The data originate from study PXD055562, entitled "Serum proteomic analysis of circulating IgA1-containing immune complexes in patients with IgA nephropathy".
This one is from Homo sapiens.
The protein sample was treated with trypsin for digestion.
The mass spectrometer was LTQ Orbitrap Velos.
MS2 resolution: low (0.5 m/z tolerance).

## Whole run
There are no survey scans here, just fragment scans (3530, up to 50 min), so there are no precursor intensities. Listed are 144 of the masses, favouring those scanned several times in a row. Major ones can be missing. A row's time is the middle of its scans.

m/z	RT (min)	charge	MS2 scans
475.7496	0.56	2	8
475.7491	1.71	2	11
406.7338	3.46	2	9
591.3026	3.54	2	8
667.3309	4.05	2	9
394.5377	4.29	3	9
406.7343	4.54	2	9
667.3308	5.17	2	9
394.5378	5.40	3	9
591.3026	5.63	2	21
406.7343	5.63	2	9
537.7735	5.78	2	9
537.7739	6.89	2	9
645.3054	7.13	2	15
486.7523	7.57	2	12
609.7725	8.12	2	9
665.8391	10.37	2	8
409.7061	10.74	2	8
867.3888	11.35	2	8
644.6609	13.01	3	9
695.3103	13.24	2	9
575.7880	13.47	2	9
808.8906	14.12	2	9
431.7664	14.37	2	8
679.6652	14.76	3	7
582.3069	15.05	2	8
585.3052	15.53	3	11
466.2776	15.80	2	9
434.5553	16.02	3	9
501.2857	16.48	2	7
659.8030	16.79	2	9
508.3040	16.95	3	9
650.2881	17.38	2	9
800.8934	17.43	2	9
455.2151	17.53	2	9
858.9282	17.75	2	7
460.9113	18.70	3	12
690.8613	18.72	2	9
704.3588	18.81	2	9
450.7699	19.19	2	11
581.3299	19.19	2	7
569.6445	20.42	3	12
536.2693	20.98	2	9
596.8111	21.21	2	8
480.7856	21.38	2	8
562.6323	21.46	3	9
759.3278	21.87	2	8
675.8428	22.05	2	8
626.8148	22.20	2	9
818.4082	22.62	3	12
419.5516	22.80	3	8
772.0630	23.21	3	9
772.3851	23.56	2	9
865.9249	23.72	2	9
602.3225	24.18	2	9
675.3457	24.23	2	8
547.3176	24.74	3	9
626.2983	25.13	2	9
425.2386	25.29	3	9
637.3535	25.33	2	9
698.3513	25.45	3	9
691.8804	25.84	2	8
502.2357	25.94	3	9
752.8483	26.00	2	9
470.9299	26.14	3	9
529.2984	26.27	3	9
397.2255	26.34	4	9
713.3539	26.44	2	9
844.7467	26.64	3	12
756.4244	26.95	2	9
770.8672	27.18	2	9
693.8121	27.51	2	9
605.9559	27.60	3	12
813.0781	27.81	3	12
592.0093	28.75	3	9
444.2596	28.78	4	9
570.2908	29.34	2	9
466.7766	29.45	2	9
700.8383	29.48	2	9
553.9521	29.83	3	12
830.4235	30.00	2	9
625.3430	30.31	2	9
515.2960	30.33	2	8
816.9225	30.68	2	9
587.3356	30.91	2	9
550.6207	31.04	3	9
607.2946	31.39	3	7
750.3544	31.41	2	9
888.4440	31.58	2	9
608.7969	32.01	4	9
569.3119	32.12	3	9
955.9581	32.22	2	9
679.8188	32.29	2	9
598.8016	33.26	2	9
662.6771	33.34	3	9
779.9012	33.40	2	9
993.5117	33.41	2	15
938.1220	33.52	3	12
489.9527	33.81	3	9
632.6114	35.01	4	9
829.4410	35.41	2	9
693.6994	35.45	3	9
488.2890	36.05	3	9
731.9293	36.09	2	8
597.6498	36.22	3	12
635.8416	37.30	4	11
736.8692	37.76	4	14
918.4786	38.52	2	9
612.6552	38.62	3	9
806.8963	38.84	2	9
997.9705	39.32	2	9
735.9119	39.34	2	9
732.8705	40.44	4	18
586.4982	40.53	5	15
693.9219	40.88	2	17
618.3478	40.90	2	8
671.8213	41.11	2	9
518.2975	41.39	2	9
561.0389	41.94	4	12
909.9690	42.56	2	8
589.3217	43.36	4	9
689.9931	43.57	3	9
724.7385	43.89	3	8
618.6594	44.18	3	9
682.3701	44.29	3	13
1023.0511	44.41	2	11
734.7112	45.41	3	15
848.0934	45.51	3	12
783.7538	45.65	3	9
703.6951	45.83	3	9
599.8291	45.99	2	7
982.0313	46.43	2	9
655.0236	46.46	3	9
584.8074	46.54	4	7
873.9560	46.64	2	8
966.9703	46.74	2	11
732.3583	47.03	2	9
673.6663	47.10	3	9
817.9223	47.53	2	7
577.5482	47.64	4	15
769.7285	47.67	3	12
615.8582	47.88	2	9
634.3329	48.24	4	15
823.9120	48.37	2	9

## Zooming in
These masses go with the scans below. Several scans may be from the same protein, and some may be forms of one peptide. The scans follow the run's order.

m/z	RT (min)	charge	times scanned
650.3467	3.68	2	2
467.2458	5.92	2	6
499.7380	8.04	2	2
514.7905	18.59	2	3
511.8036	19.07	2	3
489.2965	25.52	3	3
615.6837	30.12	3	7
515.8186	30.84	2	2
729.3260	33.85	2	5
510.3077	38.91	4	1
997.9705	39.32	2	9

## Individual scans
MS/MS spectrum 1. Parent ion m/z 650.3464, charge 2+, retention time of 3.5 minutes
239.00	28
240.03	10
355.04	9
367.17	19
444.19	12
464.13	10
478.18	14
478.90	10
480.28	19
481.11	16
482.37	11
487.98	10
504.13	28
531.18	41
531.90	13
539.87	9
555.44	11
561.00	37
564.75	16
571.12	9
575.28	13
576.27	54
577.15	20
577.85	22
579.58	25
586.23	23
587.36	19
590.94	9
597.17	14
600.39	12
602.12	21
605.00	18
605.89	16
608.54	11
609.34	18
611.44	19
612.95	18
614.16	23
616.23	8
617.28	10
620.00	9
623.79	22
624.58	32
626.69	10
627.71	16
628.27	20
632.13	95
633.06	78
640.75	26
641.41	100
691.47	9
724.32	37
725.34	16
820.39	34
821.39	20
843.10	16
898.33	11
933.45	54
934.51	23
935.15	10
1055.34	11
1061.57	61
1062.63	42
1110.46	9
Fragment annotation: y6+ 576.27, y7+ 691.47, y8+ 820.39, y9+ 933.45, y10+ 1061.57, y10++ 531.18, b2+ 239.00, b3+ 367.17, b4+ 480.28, b5+ 609.34, b6+ 724.32, precursor-H2O++ 641.41, y6+ M+1 577.15, b6+ M+1 725.34, y8+ M+1 821.39, y9+ M+1 934.51, y10+ M+1 1062.63
Suggested sequence: THKIEDGTLASK 0.99
From: Apolipoprotein B-100 (APOB, P04114)

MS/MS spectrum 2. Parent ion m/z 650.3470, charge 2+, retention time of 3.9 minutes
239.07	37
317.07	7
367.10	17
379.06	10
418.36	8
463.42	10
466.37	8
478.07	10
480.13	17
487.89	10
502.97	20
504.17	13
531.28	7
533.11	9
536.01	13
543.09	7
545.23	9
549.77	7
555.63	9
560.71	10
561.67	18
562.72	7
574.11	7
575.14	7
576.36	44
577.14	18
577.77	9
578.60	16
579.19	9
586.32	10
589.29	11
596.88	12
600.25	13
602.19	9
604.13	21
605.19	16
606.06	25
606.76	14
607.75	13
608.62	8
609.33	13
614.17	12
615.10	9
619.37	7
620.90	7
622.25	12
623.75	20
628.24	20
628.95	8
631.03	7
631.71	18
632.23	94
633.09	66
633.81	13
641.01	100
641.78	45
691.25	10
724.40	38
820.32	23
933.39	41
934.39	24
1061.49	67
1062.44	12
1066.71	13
The same precursor as scan 1 and at about the same time. Shared peaks include that scan's b5+, b6+, y6+, y7+, y8+, y9+, y10+ and y10++.
Fragment annotation: y4+ 418.36, y6+ 576.36, y7+ 691.25, y8+ 820.32, y9+ 933.39, y10+ 1061.49, y10++ 531.28, b2+ 239.07, b3+ 367.10, b4+ 480.13, b5+ 609.33, b6+ 724.40, precursor-H2O++ 641.01, y9+ M+1 934.39, y10+ M+1 1062.44
Suggested sequence: THKIEDGTLASK 0.99
From: Apolipoprotein B-100 (APOB, P04114)

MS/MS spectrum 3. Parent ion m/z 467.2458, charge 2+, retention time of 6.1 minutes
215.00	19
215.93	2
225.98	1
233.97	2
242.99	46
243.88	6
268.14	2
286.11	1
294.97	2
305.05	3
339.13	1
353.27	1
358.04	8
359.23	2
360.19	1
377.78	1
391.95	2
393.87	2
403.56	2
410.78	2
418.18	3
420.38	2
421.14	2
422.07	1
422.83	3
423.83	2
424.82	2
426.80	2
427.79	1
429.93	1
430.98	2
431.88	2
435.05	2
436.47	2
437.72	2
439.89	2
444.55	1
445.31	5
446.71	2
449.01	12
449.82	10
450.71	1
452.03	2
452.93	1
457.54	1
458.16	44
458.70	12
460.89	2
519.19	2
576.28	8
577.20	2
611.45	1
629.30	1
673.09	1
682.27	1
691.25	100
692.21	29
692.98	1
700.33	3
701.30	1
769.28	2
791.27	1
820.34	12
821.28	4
Against scan 1, this peptide measures about 366.20 Da lighter. The peaks in common include that scan's y6+, y7+ and y8+. Shifted by that mass: that scan's b5+ to 242.99 (b2+ here), b6+ to 358.04 (b3+ here).
Fragment annotation: y2+ 233.97, y3+ 305.05, y4+ 418.18, y5+ 519.19, y6+ 576.28, y7+ 691.25, y8+ 820.34, b2+ 242.99, b3+ 358.04, b7+ 700.33, a2+ 215.00, precursor-H2O++ 458.16, b3+ M+1 359.23, y6+ M+1 577.20, y7+ M+1 692.21, b7+ M+1 701.30, y8+ M+1 821.28
Suggested sequence: IEDGTLASK 0.99
From: Apolipoprotein B-100 (APOB, P04114)

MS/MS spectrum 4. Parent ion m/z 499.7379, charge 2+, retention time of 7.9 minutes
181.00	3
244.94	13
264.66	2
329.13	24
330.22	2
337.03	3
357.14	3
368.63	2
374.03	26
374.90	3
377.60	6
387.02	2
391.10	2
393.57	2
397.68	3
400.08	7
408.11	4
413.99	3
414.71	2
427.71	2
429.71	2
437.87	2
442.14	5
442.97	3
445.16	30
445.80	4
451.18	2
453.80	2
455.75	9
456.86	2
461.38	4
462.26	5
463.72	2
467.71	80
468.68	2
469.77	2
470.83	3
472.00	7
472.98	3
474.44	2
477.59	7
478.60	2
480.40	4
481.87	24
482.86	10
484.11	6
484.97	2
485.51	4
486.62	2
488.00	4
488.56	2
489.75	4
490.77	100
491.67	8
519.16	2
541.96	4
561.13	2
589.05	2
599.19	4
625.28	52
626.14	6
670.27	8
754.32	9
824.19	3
Fragment annotation: y3+ 329.13, y4+ 400.08, y7+ 625.28, y8+ 754.32, b2+ 244.94, b3+ 374.03, b4+ 445.16, b6+ 599.19, b7+ 670.27, precursor-H2O++ 490.77, b3+ M+1 374.90, y7+ M+1 626.14
Suggested sequence: M[+15.9949]PEAGPAPGR 0.35 or M[+15.9949]EPAGPAPGR 0.30
The peaks leave doubt about the order of one residue pair.

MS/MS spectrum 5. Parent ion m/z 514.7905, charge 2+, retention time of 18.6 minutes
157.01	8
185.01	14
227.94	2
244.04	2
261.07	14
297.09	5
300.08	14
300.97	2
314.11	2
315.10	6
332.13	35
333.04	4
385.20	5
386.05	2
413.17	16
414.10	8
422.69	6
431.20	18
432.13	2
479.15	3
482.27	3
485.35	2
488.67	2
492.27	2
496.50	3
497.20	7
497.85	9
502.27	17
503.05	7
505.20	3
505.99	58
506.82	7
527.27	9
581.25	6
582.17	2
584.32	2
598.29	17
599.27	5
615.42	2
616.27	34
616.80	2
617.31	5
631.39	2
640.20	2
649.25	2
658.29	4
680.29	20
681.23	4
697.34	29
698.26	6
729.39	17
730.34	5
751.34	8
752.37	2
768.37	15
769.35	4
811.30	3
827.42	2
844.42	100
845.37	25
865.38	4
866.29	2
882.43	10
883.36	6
Fragment annotation: y2+ 261.07, y3+ 332.13, y4+ 431.20, y5+ 502.27, y6+ 616.27, y7+ 729.39, y8+ 844.42, y8++ 422.69, b2+ 185.01, b3+ 300.08, b4+ 413.17, b5+ 527.27, b6+ 598.29, b7+ 697.34, b8+ 768.37, b9+ 882.43, y2-NH3+ 244.04, y3-H2O+ 314.11, y3-NH3+ 315.10, y8-NH3+ 827.42, b6-NH3+ 581.25, b7-NH3+ 680.29, b8-NH3+ 751.34, b9-NH3+ 865.38, a2+ 157.01, a4+ 385.20, precursor-H2O++ 505.99, y4+ M+1 432.13, b6-NH3+ M+1 582.17, b7-NH3+ M+1 681.23, b7+ M+1 698.26, y7+ M+1 730.34, b8-NH3+ M+1 752.37, b8+ M+1 769.35, y8+ M+1 845.37, b9-NH3+ M+1 866.29, b9+ M+1 883.36
Suggested sequence: ALDLNAVANK 0.99
From: Apolipoprotein B-100 (APOB, P04114)

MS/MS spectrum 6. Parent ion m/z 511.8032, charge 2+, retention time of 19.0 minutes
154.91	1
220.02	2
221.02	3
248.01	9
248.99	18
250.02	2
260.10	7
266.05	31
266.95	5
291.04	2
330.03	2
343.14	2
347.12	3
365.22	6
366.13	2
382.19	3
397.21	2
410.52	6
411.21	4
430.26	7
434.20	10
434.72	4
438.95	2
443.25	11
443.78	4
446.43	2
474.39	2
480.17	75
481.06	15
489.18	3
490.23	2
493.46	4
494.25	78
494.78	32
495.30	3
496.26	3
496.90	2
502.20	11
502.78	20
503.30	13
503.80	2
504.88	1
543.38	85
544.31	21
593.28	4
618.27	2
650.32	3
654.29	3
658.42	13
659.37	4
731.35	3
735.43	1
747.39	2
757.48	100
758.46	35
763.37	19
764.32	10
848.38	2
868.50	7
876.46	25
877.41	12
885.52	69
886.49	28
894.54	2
Fragment annotation: y2+ 260.10, y4+ 430.26, y5+ 543.38, y6+ 658.42, y7+ 757.48, y8+ 885.52, y8++ 443.25, b2+ 266.05, b3+ 365.22, b4+ 480.17, b5+ 593.28, b6+ 650.32, b7+ 763.37, b8+ 876.46, y8-NH3+ 868.50, y8-H2O++ 434.20, b2-H2O+ 248.01, b2-NH3+ 248.99, b3-H2O+ 347.12, precursor-H2O++ 502.78, b4+ M+1 481.06, y5+ M+1 544.31, y6+ M+1 659.37, y7+ M+1 758.46, b7+ M+1 764.32, b8+ M+1 877.41, y8+ M+1 886.49
Suggested sequence: HQVDIGLIK 0.99
From: Haptoglobin-related protein (HPR, P00739)

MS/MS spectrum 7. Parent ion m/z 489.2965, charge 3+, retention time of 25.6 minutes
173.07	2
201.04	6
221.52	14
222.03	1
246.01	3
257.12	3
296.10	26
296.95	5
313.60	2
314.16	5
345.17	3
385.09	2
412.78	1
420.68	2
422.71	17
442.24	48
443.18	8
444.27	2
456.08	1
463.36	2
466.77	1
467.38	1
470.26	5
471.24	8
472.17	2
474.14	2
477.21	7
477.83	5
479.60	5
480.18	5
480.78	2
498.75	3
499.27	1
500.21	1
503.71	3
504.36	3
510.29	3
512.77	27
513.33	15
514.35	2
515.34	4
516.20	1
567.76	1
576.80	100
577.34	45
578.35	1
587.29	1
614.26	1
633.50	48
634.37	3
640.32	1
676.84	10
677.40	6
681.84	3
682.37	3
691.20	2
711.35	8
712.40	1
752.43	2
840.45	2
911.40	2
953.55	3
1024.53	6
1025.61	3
Fragment annotation: y2+ 246.01, y3+ 345.17, y4+ 442.24, y4++ 221.52, y5+ 513.33, y5++ 257.12, y11++ 576.80, y12++ 633.50, y12+++ 422.71, y13++ 676.84, b2+ 201.04, b3+ 314.16, b5+ 510.29, b8+ 840.45, b9+ 953.55, b9++ 477.21, b10+ 1024.53, b10++ 512.77, b3-H2O+ 296.10, y4+ M+1 443.18, y5+ M+1 514.35, b10+ M+1 1025.61
Suggested sequence: ISIPVKSDIAPVAR 0.99
From: Alpha-2-macroglobulin (A2M, P01023)

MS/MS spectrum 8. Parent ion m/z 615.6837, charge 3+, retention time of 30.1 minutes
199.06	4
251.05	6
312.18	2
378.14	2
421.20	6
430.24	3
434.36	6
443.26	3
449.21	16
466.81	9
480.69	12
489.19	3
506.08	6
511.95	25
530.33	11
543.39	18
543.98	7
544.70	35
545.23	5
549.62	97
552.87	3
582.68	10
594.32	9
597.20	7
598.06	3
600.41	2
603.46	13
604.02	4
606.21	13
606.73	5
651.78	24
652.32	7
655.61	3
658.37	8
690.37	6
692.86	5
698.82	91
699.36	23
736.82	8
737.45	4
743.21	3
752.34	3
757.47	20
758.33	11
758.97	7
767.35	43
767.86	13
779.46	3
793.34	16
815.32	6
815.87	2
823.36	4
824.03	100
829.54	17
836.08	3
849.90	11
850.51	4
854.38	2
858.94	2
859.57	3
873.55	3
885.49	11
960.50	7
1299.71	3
Compared with scan 6, this peptide measures about 822.44 Da heavier. Shared peaks include scan 6's y4+, y5+, y6+, y7+, y8+ and y8++.
Fragment annotation: y4+ 430.24, y5+ 543.39, y6+ 658.37, y7+ 757.47, y8+ 885.49, y8++ 443.26, y9++ 511.95, y11+ 1299.71, y12++ 698.82, y13++ 767.35, y14++ 824.03, y14+++ 549.62, y15++ 873.55, y15+++ 582.68, b2+ 199.06, b3+ 312.18, b4+ 449.21, b7+ 823.36, b8+ 960.50, b8++ 480.69, b9++ 544.70, b10++ 594.32, b11++ 651.78, b13++ 736.82, b14++ 793.34, b15++ 849.90, y7+ M+1 758.33
Suggested sequence: VVLHPNYHQVDIGLIK 0.99
From: Haptoglobin-related protein (HPR, P00739)

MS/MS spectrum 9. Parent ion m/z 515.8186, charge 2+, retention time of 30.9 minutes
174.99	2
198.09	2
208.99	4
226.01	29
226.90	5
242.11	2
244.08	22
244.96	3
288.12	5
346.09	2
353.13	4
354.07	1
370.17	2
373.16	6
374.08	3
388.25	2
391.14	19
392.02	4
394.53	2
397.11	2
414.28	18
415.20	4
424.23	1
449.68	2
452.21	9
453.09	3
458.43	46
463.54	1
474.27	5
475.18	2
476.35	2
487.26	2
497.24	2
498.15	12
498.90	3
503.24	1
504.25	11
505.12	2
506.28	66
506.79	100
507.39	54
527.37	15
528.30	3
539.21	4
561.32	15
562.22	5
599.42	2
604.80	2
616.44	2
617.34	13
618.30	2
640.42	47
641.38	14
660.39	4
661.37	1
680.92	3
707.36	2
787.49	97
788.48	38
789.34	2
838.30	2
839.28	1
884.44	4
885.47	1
Fragment annotation: y4+ 414.28, y5+ 527.37, y6+ 640.42, y7+ 787.49, y8++ 458.43, b2+ 244.08, b3+ 391.14, b4+ 504.25, b5+ 617.34, b8+ 884.44, b2-H2O+ 226.01, b3-H2O+ 373.16, b4-NH3+ 487.26, b5-H2O+ 599.42, precursor-H2O++ 506.79, b3+ M+1 392.02, y4+ M+1 415.20, b4+ M+1 505.12, y5+ M+1 528.30, b5+ M+1 618.30, y6+ M+1 641.38, y7+ M+1 788.48, b8+ M+1 885.47
Suggested sequence: DKFIIPGLK 0.99
From: Apolipoprotein B-100 (APOB, P04114)

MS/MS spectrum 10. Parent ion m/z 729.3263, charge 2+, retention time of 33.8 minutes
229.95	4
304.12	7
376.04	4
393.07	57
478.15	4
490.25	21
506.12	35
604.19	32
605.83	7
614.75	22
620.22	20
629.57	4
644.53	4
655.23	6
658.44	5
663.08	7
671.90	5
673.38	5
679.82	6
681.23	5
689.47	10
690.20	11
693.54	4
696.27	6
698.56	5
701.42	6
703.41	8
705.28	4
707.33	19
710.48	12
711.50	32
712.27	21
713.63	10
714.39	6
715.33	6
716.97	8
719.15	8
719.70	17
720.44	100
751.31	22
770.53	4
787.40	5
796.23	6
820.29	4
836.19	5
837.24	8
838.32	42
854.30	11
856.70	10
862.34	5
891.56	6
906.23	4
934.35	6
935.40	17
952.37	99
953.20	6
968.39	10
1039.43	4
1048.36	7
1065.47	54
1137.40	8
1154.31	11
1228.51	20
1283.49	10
Fragment annotation: y2+ 304.12, y3+ 490.25, y4+ 604.19, y5+ 751.31, y6+ 838.32, y7+ 952.37, y8+ 1065.47, y9+ 1228.51, y9++ 614.75, b2+ 229.95, b3+ 393.07, b4+ 506.12, b5+ 620.22, b6+ 707.33, b7+ 854.30, b8+ 968.39, b9+ 1154.31, b10+ 1283.49, y6-H2O+ 820.29, y7-H2O+ 934.35, y7-NH3+ 935.40, y8-NH3+ 1048.36, b3-NH3+ 376.04, b6-NH3+ 690.20, b7-NH3+ 837.24, b9-NH3+ 1137.40, a4+ 478.15, precursor-H2O++ 720.44, y7+ M+1 953.20
Suggested sequence: NDYLNSFNWER 0.99
From: Apolipoprotein B-100 (APOB, P04114)

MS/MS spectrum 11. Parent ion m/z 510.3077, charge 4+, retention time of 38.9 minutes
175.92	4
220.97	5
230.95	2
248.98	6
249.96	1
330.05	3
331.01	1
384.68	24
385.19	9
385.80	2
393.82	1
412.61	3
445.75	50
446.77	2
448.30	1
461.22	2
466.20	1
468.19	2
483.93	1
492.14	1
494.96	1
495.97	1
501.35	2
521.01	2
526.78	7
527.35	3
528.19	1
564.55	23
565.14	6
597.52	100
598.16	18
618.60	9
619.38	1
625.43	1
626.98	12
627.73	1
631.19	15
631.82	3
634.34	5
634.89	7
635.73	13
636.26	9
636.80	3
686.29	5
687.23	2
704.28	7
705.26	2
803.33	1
Fragment annotation: y5+ 527.35, y7++ 384.68, y11++ 618.60, y12+++ 445.75, y14+++ 526.78, y15+++ 564.55, y16+++ 597.52, y17+++ 631.19, b2+ 248.98, b6+ 704.28, b11++ 635.73, b3-H2O+ 330.05, b6-H2O+ 686.29, b11-H2O++ 626.98, a2+ 220.97, y5+ M+1 528.19, b6-H2O+ M+1 687.23, b6+ M+1 705.26
Suggested sequence: FTVLQDVPVRDLKPAIVK 0.99
From: Alpha-2-macroglobulin (A2M, P01023)

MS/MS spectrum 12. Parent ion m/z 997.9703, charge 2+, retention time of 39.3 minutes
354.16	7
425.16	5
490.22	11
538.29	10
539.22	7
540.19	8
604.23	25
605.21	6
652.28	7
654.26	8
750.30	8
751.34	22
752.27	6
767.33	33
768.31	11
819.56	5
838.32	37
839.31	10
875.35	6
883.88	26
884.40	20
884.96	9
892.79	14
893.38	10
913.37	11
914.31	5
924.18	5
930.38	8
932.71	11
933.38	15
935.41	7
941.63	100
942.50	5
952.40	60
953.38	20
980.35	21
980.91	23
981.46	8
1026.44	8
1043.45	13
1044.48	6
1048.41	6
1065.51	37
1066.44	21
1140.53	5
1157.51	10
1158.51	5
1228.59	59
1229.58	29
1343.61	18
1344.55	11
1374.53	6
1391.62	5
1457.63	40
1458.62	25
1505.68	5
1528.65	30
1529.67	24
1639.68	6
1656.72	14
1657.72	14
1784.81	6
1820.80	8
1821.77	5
Against scan 10, this peptide measures about 537.29 Da heavier. Shared peaks include that scan's y3+, y4+, y5+, y6+, y7+, y8+ and y9+. Shifted by that mass: that scan's b2+ to 767.33 (b7+ here), b3+ to 930.38 (b8+ here), b4+ to 1043.45 (b9+ here), b5+ to 1157.51 (b10+ here), b7+ to 1391.62 (b12+ here).
Fragment annotation: y3+ 490.22, y4+ 604.23, y5+ 751.34, y6+ 838.32, y7+ 952.40, y8+ 1065.51, y9+ 1228.59, y10+ 1343.61, y11+ 1457.63, y12+ 1528.65, y13+ 1656.72, y14+ 1784.81, y14++ 892.79, y15++ 941.63, b5+ 538.29, b6+ 652.28, b7+ 767.33, b8+ 930.38, b9+ 1043.45, b10+ 1157.51, b12+ 1391.62, b13+ 1505.68, b15+ 1820.80, y7-NH3+ 935.41, y8-NH3+ 1048.41, y13-NH3+ 1639.68, y14-H2O++ 883.88, b7-NH3+ 750.30, b8-NH3+ 913.37, b9-NH3+ 1026.44, b10-NH3+ 1140.53, b12-NH3+ 1374.53, y4+ M+1 605.21, y5+ M+1 752.27, b7+ M+1 768.31, y6+ M+1 839.31, b8-NH3+ M+1 914.31, y7+ M+1 953.38, b9+ M+1 1044.48, y8+ M+1 1066.44, b10+ M+1 1158.51, y9+ M+1 1229.58, y10+ M+1 1344.55, y11+ M+1 1458.62, y12+ M+1 1529.67, y13+ M+1 1657.72, b15+ M+1 1821.77
Suggested sequence: LPQQANDYLNSFNWER 0.99
From: Apolipoprotein B-100 (APOB, P04114)

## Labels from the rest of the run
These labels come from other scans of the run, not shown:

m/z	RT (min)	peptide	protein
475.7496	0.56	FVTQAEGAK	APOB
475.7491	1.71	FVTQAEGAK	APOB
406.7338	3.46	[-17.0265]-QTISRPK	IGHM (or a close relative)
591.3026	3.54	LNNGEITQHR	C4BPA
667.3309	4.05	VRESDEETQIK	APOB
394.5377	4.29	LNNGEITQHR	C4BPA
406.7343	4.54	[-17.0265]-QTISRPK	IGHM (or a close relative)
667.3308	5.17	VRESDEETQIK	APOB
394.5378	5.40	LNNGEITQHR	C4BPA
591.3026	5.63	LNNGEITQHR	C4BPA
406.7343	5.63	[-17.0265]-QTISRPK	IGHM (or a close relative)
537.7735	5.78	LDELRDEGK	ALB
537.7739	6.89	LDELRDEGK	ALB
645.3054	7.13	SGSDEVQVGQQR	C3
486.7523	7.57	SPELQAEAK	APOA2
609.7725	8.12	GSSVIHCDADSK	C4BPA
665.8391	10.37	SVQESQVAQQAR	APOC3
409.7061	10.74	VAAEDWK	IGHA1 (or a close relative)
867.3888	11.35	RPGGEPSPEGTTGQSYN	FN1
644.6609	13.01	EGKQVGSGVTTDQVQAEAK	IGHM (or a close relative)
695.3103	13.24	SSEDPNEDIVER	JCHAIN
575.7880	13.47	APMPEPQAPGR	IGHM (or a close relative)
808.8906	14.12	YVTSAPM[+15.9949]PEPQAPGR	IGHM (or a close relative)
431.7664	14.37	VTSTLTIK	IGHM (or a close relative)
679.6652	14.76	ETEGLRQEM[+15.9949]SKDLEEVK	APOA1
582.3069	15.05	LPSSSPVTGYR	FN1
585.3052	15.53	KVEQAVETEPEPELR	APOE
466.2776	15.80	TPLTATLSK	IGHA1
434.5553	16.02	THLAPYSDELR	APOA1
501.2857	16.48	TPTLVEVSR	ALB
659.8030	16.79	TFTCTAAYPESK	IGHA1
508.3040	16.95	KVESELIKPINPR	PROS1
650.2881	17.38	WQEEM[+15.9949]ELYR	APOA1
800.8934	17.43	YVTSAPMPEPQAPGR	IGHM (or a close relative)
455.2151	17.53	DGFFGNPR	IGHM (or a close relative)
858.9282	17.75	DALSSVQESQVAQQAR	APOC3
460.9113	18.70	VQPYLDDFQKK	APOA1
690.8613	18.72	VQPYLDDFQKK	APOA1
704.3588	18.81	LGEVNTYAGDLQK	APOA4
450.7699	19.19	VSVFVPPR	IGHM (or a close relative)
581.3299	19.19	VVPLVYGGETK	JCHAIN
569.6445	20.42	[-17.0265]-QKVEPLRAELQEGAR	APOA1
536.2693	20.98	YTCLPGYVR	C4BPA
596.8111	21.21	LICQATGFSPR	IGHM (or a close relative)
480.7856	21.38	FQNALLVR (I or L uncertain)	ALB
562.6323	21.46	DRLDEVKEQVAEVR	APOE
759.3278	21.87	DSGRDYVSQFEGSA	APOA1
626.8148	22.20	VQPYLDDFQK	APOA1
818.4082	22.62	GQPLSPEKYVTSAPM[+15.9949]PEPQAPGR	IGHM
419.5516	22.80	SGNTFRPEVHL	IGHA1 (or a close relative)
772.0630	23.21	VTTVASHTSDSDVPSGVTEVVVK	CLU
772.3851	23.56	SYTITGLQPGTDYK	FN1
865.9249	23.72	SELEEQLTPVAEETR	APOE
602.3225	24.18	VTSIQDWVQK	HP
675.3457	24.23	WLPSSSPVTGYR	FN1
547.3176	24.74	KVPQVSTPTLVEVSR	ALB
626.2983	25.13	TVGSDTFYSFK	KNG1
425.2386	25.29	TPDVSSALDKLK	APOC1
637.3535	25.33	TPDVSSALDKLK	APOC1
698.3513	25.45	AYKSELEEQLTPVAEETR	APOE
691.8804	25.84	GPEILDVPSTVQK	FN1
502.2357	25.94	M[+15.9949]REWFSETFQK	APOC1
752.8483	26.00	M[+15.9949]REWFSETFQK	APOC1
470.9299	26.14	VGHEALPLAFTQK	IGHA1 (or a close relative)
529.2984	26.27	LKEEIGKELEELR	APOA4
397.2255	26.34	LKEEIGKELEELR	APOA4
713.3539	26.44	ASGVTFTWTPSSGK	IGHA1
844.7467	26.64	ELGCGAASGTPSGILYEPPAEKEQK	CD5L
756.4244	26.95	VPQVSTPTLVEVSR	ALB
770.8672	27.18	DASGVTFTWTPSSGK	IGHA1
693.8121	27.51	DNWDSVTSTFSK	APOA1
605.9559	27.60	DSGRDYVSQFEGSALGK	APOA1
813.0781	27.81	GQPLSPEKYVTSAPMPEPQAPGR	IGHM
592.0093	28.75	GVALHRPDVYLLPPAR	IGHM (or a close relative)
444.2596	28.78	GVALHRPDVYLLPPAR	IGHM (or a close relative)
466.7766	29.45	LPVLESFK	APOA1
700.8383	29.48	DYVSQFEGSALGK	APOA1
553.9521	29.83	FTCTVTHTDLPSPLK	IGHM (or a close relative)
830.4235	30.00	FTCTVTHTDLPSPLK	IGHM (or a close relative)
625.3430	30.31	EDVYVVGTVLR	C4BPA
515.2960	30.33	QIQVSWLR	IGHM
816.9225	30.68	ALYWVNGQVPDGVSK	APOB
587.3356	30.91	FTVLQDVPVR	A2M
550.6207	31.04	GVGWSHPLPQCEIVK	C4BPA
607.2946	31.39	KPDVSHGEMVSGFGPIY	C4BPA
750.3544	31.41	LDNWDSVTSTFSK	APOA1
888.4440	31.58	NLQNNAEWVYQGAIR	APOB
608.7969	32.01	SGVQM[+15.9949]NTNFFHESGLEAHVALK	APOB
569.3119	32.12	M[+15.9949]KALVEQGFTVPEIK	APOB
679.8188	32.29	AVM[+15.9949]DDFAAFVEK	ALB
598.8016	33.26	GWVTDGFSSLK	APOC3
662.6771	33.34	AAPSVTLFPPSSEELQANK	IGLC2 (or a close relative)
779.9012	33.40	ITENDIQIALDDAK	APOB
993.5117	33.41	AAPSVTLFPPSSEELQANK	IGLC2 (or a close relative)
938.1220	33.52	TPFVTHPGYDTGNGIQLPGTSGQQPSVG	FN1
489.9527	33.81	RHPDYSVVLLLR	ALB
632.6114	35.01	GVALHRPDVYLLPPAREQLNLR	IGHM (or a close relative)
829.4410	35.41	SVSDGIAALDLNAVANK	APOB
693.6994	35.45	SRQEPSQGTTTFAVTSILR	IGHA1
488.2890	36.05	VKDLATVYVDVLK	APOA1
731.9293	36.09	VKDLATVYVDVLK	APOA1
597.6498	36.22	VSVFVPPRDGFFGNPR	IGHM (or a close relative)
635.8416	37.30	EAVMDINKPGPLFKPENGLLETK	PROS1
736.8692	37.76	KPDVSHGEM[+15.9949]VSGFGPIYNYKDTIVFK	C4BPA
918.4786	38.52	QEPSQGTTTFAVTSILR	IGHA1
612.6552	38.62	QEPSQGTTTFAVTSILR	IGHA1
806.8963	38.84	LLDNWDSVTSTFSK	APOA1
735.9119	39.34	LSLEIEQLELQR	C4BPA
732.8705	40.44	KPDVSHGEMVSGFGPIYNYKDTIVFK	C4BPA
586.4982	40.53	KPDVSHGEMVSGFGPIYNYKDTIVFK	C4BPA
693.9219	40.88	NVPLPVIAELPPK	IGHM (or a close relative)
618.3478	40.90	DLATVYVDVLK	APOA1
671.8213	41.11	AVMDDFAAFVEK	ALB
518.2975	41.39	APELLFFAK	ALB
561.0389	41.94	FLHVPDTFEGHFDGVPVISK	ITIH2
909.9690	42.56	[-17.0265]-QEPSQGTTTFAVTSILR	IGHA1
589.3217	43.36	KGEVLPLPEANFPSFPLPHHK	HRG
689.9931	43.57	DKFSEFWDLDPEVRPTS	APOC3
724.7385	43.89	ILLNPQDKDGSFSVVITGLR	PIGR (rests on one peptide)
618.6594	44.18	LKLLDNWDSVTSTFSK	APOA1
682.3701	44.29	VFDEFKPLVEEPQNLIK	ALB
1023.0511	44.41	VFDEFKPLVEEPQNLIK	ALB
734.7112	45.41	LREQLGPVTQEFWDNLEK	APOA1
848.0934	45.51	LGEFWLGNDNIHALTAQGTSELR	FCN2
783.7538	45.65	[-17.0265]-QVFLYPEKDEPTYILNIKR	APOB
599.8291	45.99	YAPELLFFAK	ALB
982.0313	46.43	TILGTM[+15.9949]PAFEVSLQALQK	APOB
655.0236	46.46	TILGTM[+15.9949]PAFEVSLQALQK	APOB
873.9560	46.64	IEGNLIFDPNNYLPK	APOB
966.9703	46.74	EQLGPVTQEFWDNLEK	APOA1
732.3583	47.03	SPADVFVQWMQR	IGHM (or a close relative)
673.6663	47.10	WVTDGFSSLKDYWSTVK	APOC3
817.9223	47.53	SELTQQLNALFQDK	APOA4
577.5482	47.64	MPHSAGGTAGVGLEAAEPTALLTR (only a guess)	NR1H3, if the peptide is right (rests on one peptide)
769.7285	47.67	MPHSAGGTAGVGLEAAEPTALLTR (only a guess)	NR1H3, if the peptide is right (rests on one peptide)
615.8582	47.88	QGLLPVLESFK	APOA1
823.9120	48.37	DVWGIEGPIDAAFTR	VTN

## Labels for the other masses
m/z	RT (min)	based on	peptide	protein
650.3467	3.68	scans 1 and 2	THKIEDGTLASK	APOB
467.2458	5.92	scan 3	IEDGTLASK	APOB
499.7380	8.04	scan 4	M[+15.9949]PEAGPAPGR (only a guess)	-
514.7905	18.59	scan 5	ALDLNAVANK	APOB
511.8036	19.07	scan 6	HQVDIGLIK	HPR
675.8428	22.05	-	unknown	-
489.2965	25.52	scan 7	ISIPVKSDIAPVAR	A2M
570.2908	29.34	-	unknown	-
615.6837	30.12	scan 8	VVLHPNYHQVDIGLIK	HPR
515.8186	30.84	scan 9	DKFIIPGLK	APOB
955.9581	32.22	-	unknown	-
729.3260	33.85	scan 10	NDYLNSFNWER	APOB
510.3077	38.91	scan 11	FTVLQDVPVRDLKPAIVK	A2M
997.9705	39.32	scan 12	LPQQANDYLNSFNWER	APOB
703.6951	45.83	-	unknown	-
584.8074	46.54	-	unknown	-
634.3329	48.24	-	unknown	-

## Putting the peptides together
- Scans 1, 2, 3, 5, 9, 10 and 12: 6 peptides of Apolipoprotein B-100 (APOB, P04114). These scans cover residues 2118-2133, 3728-3736, 3837-3846 and 3933-3944 of its 4563 residues.
- Scans 6 and 8: 2 peptides of Haptoglobin-related protein (HPR, P00739). These scans cover residues 178-193 of its 348 residues.
- Scans 7 and 11: 2 peptides of Alpha-2-macroglobulin (A2M, P01023). These scans cover residues 526-539 and 1431-1448 of its 1474 residues.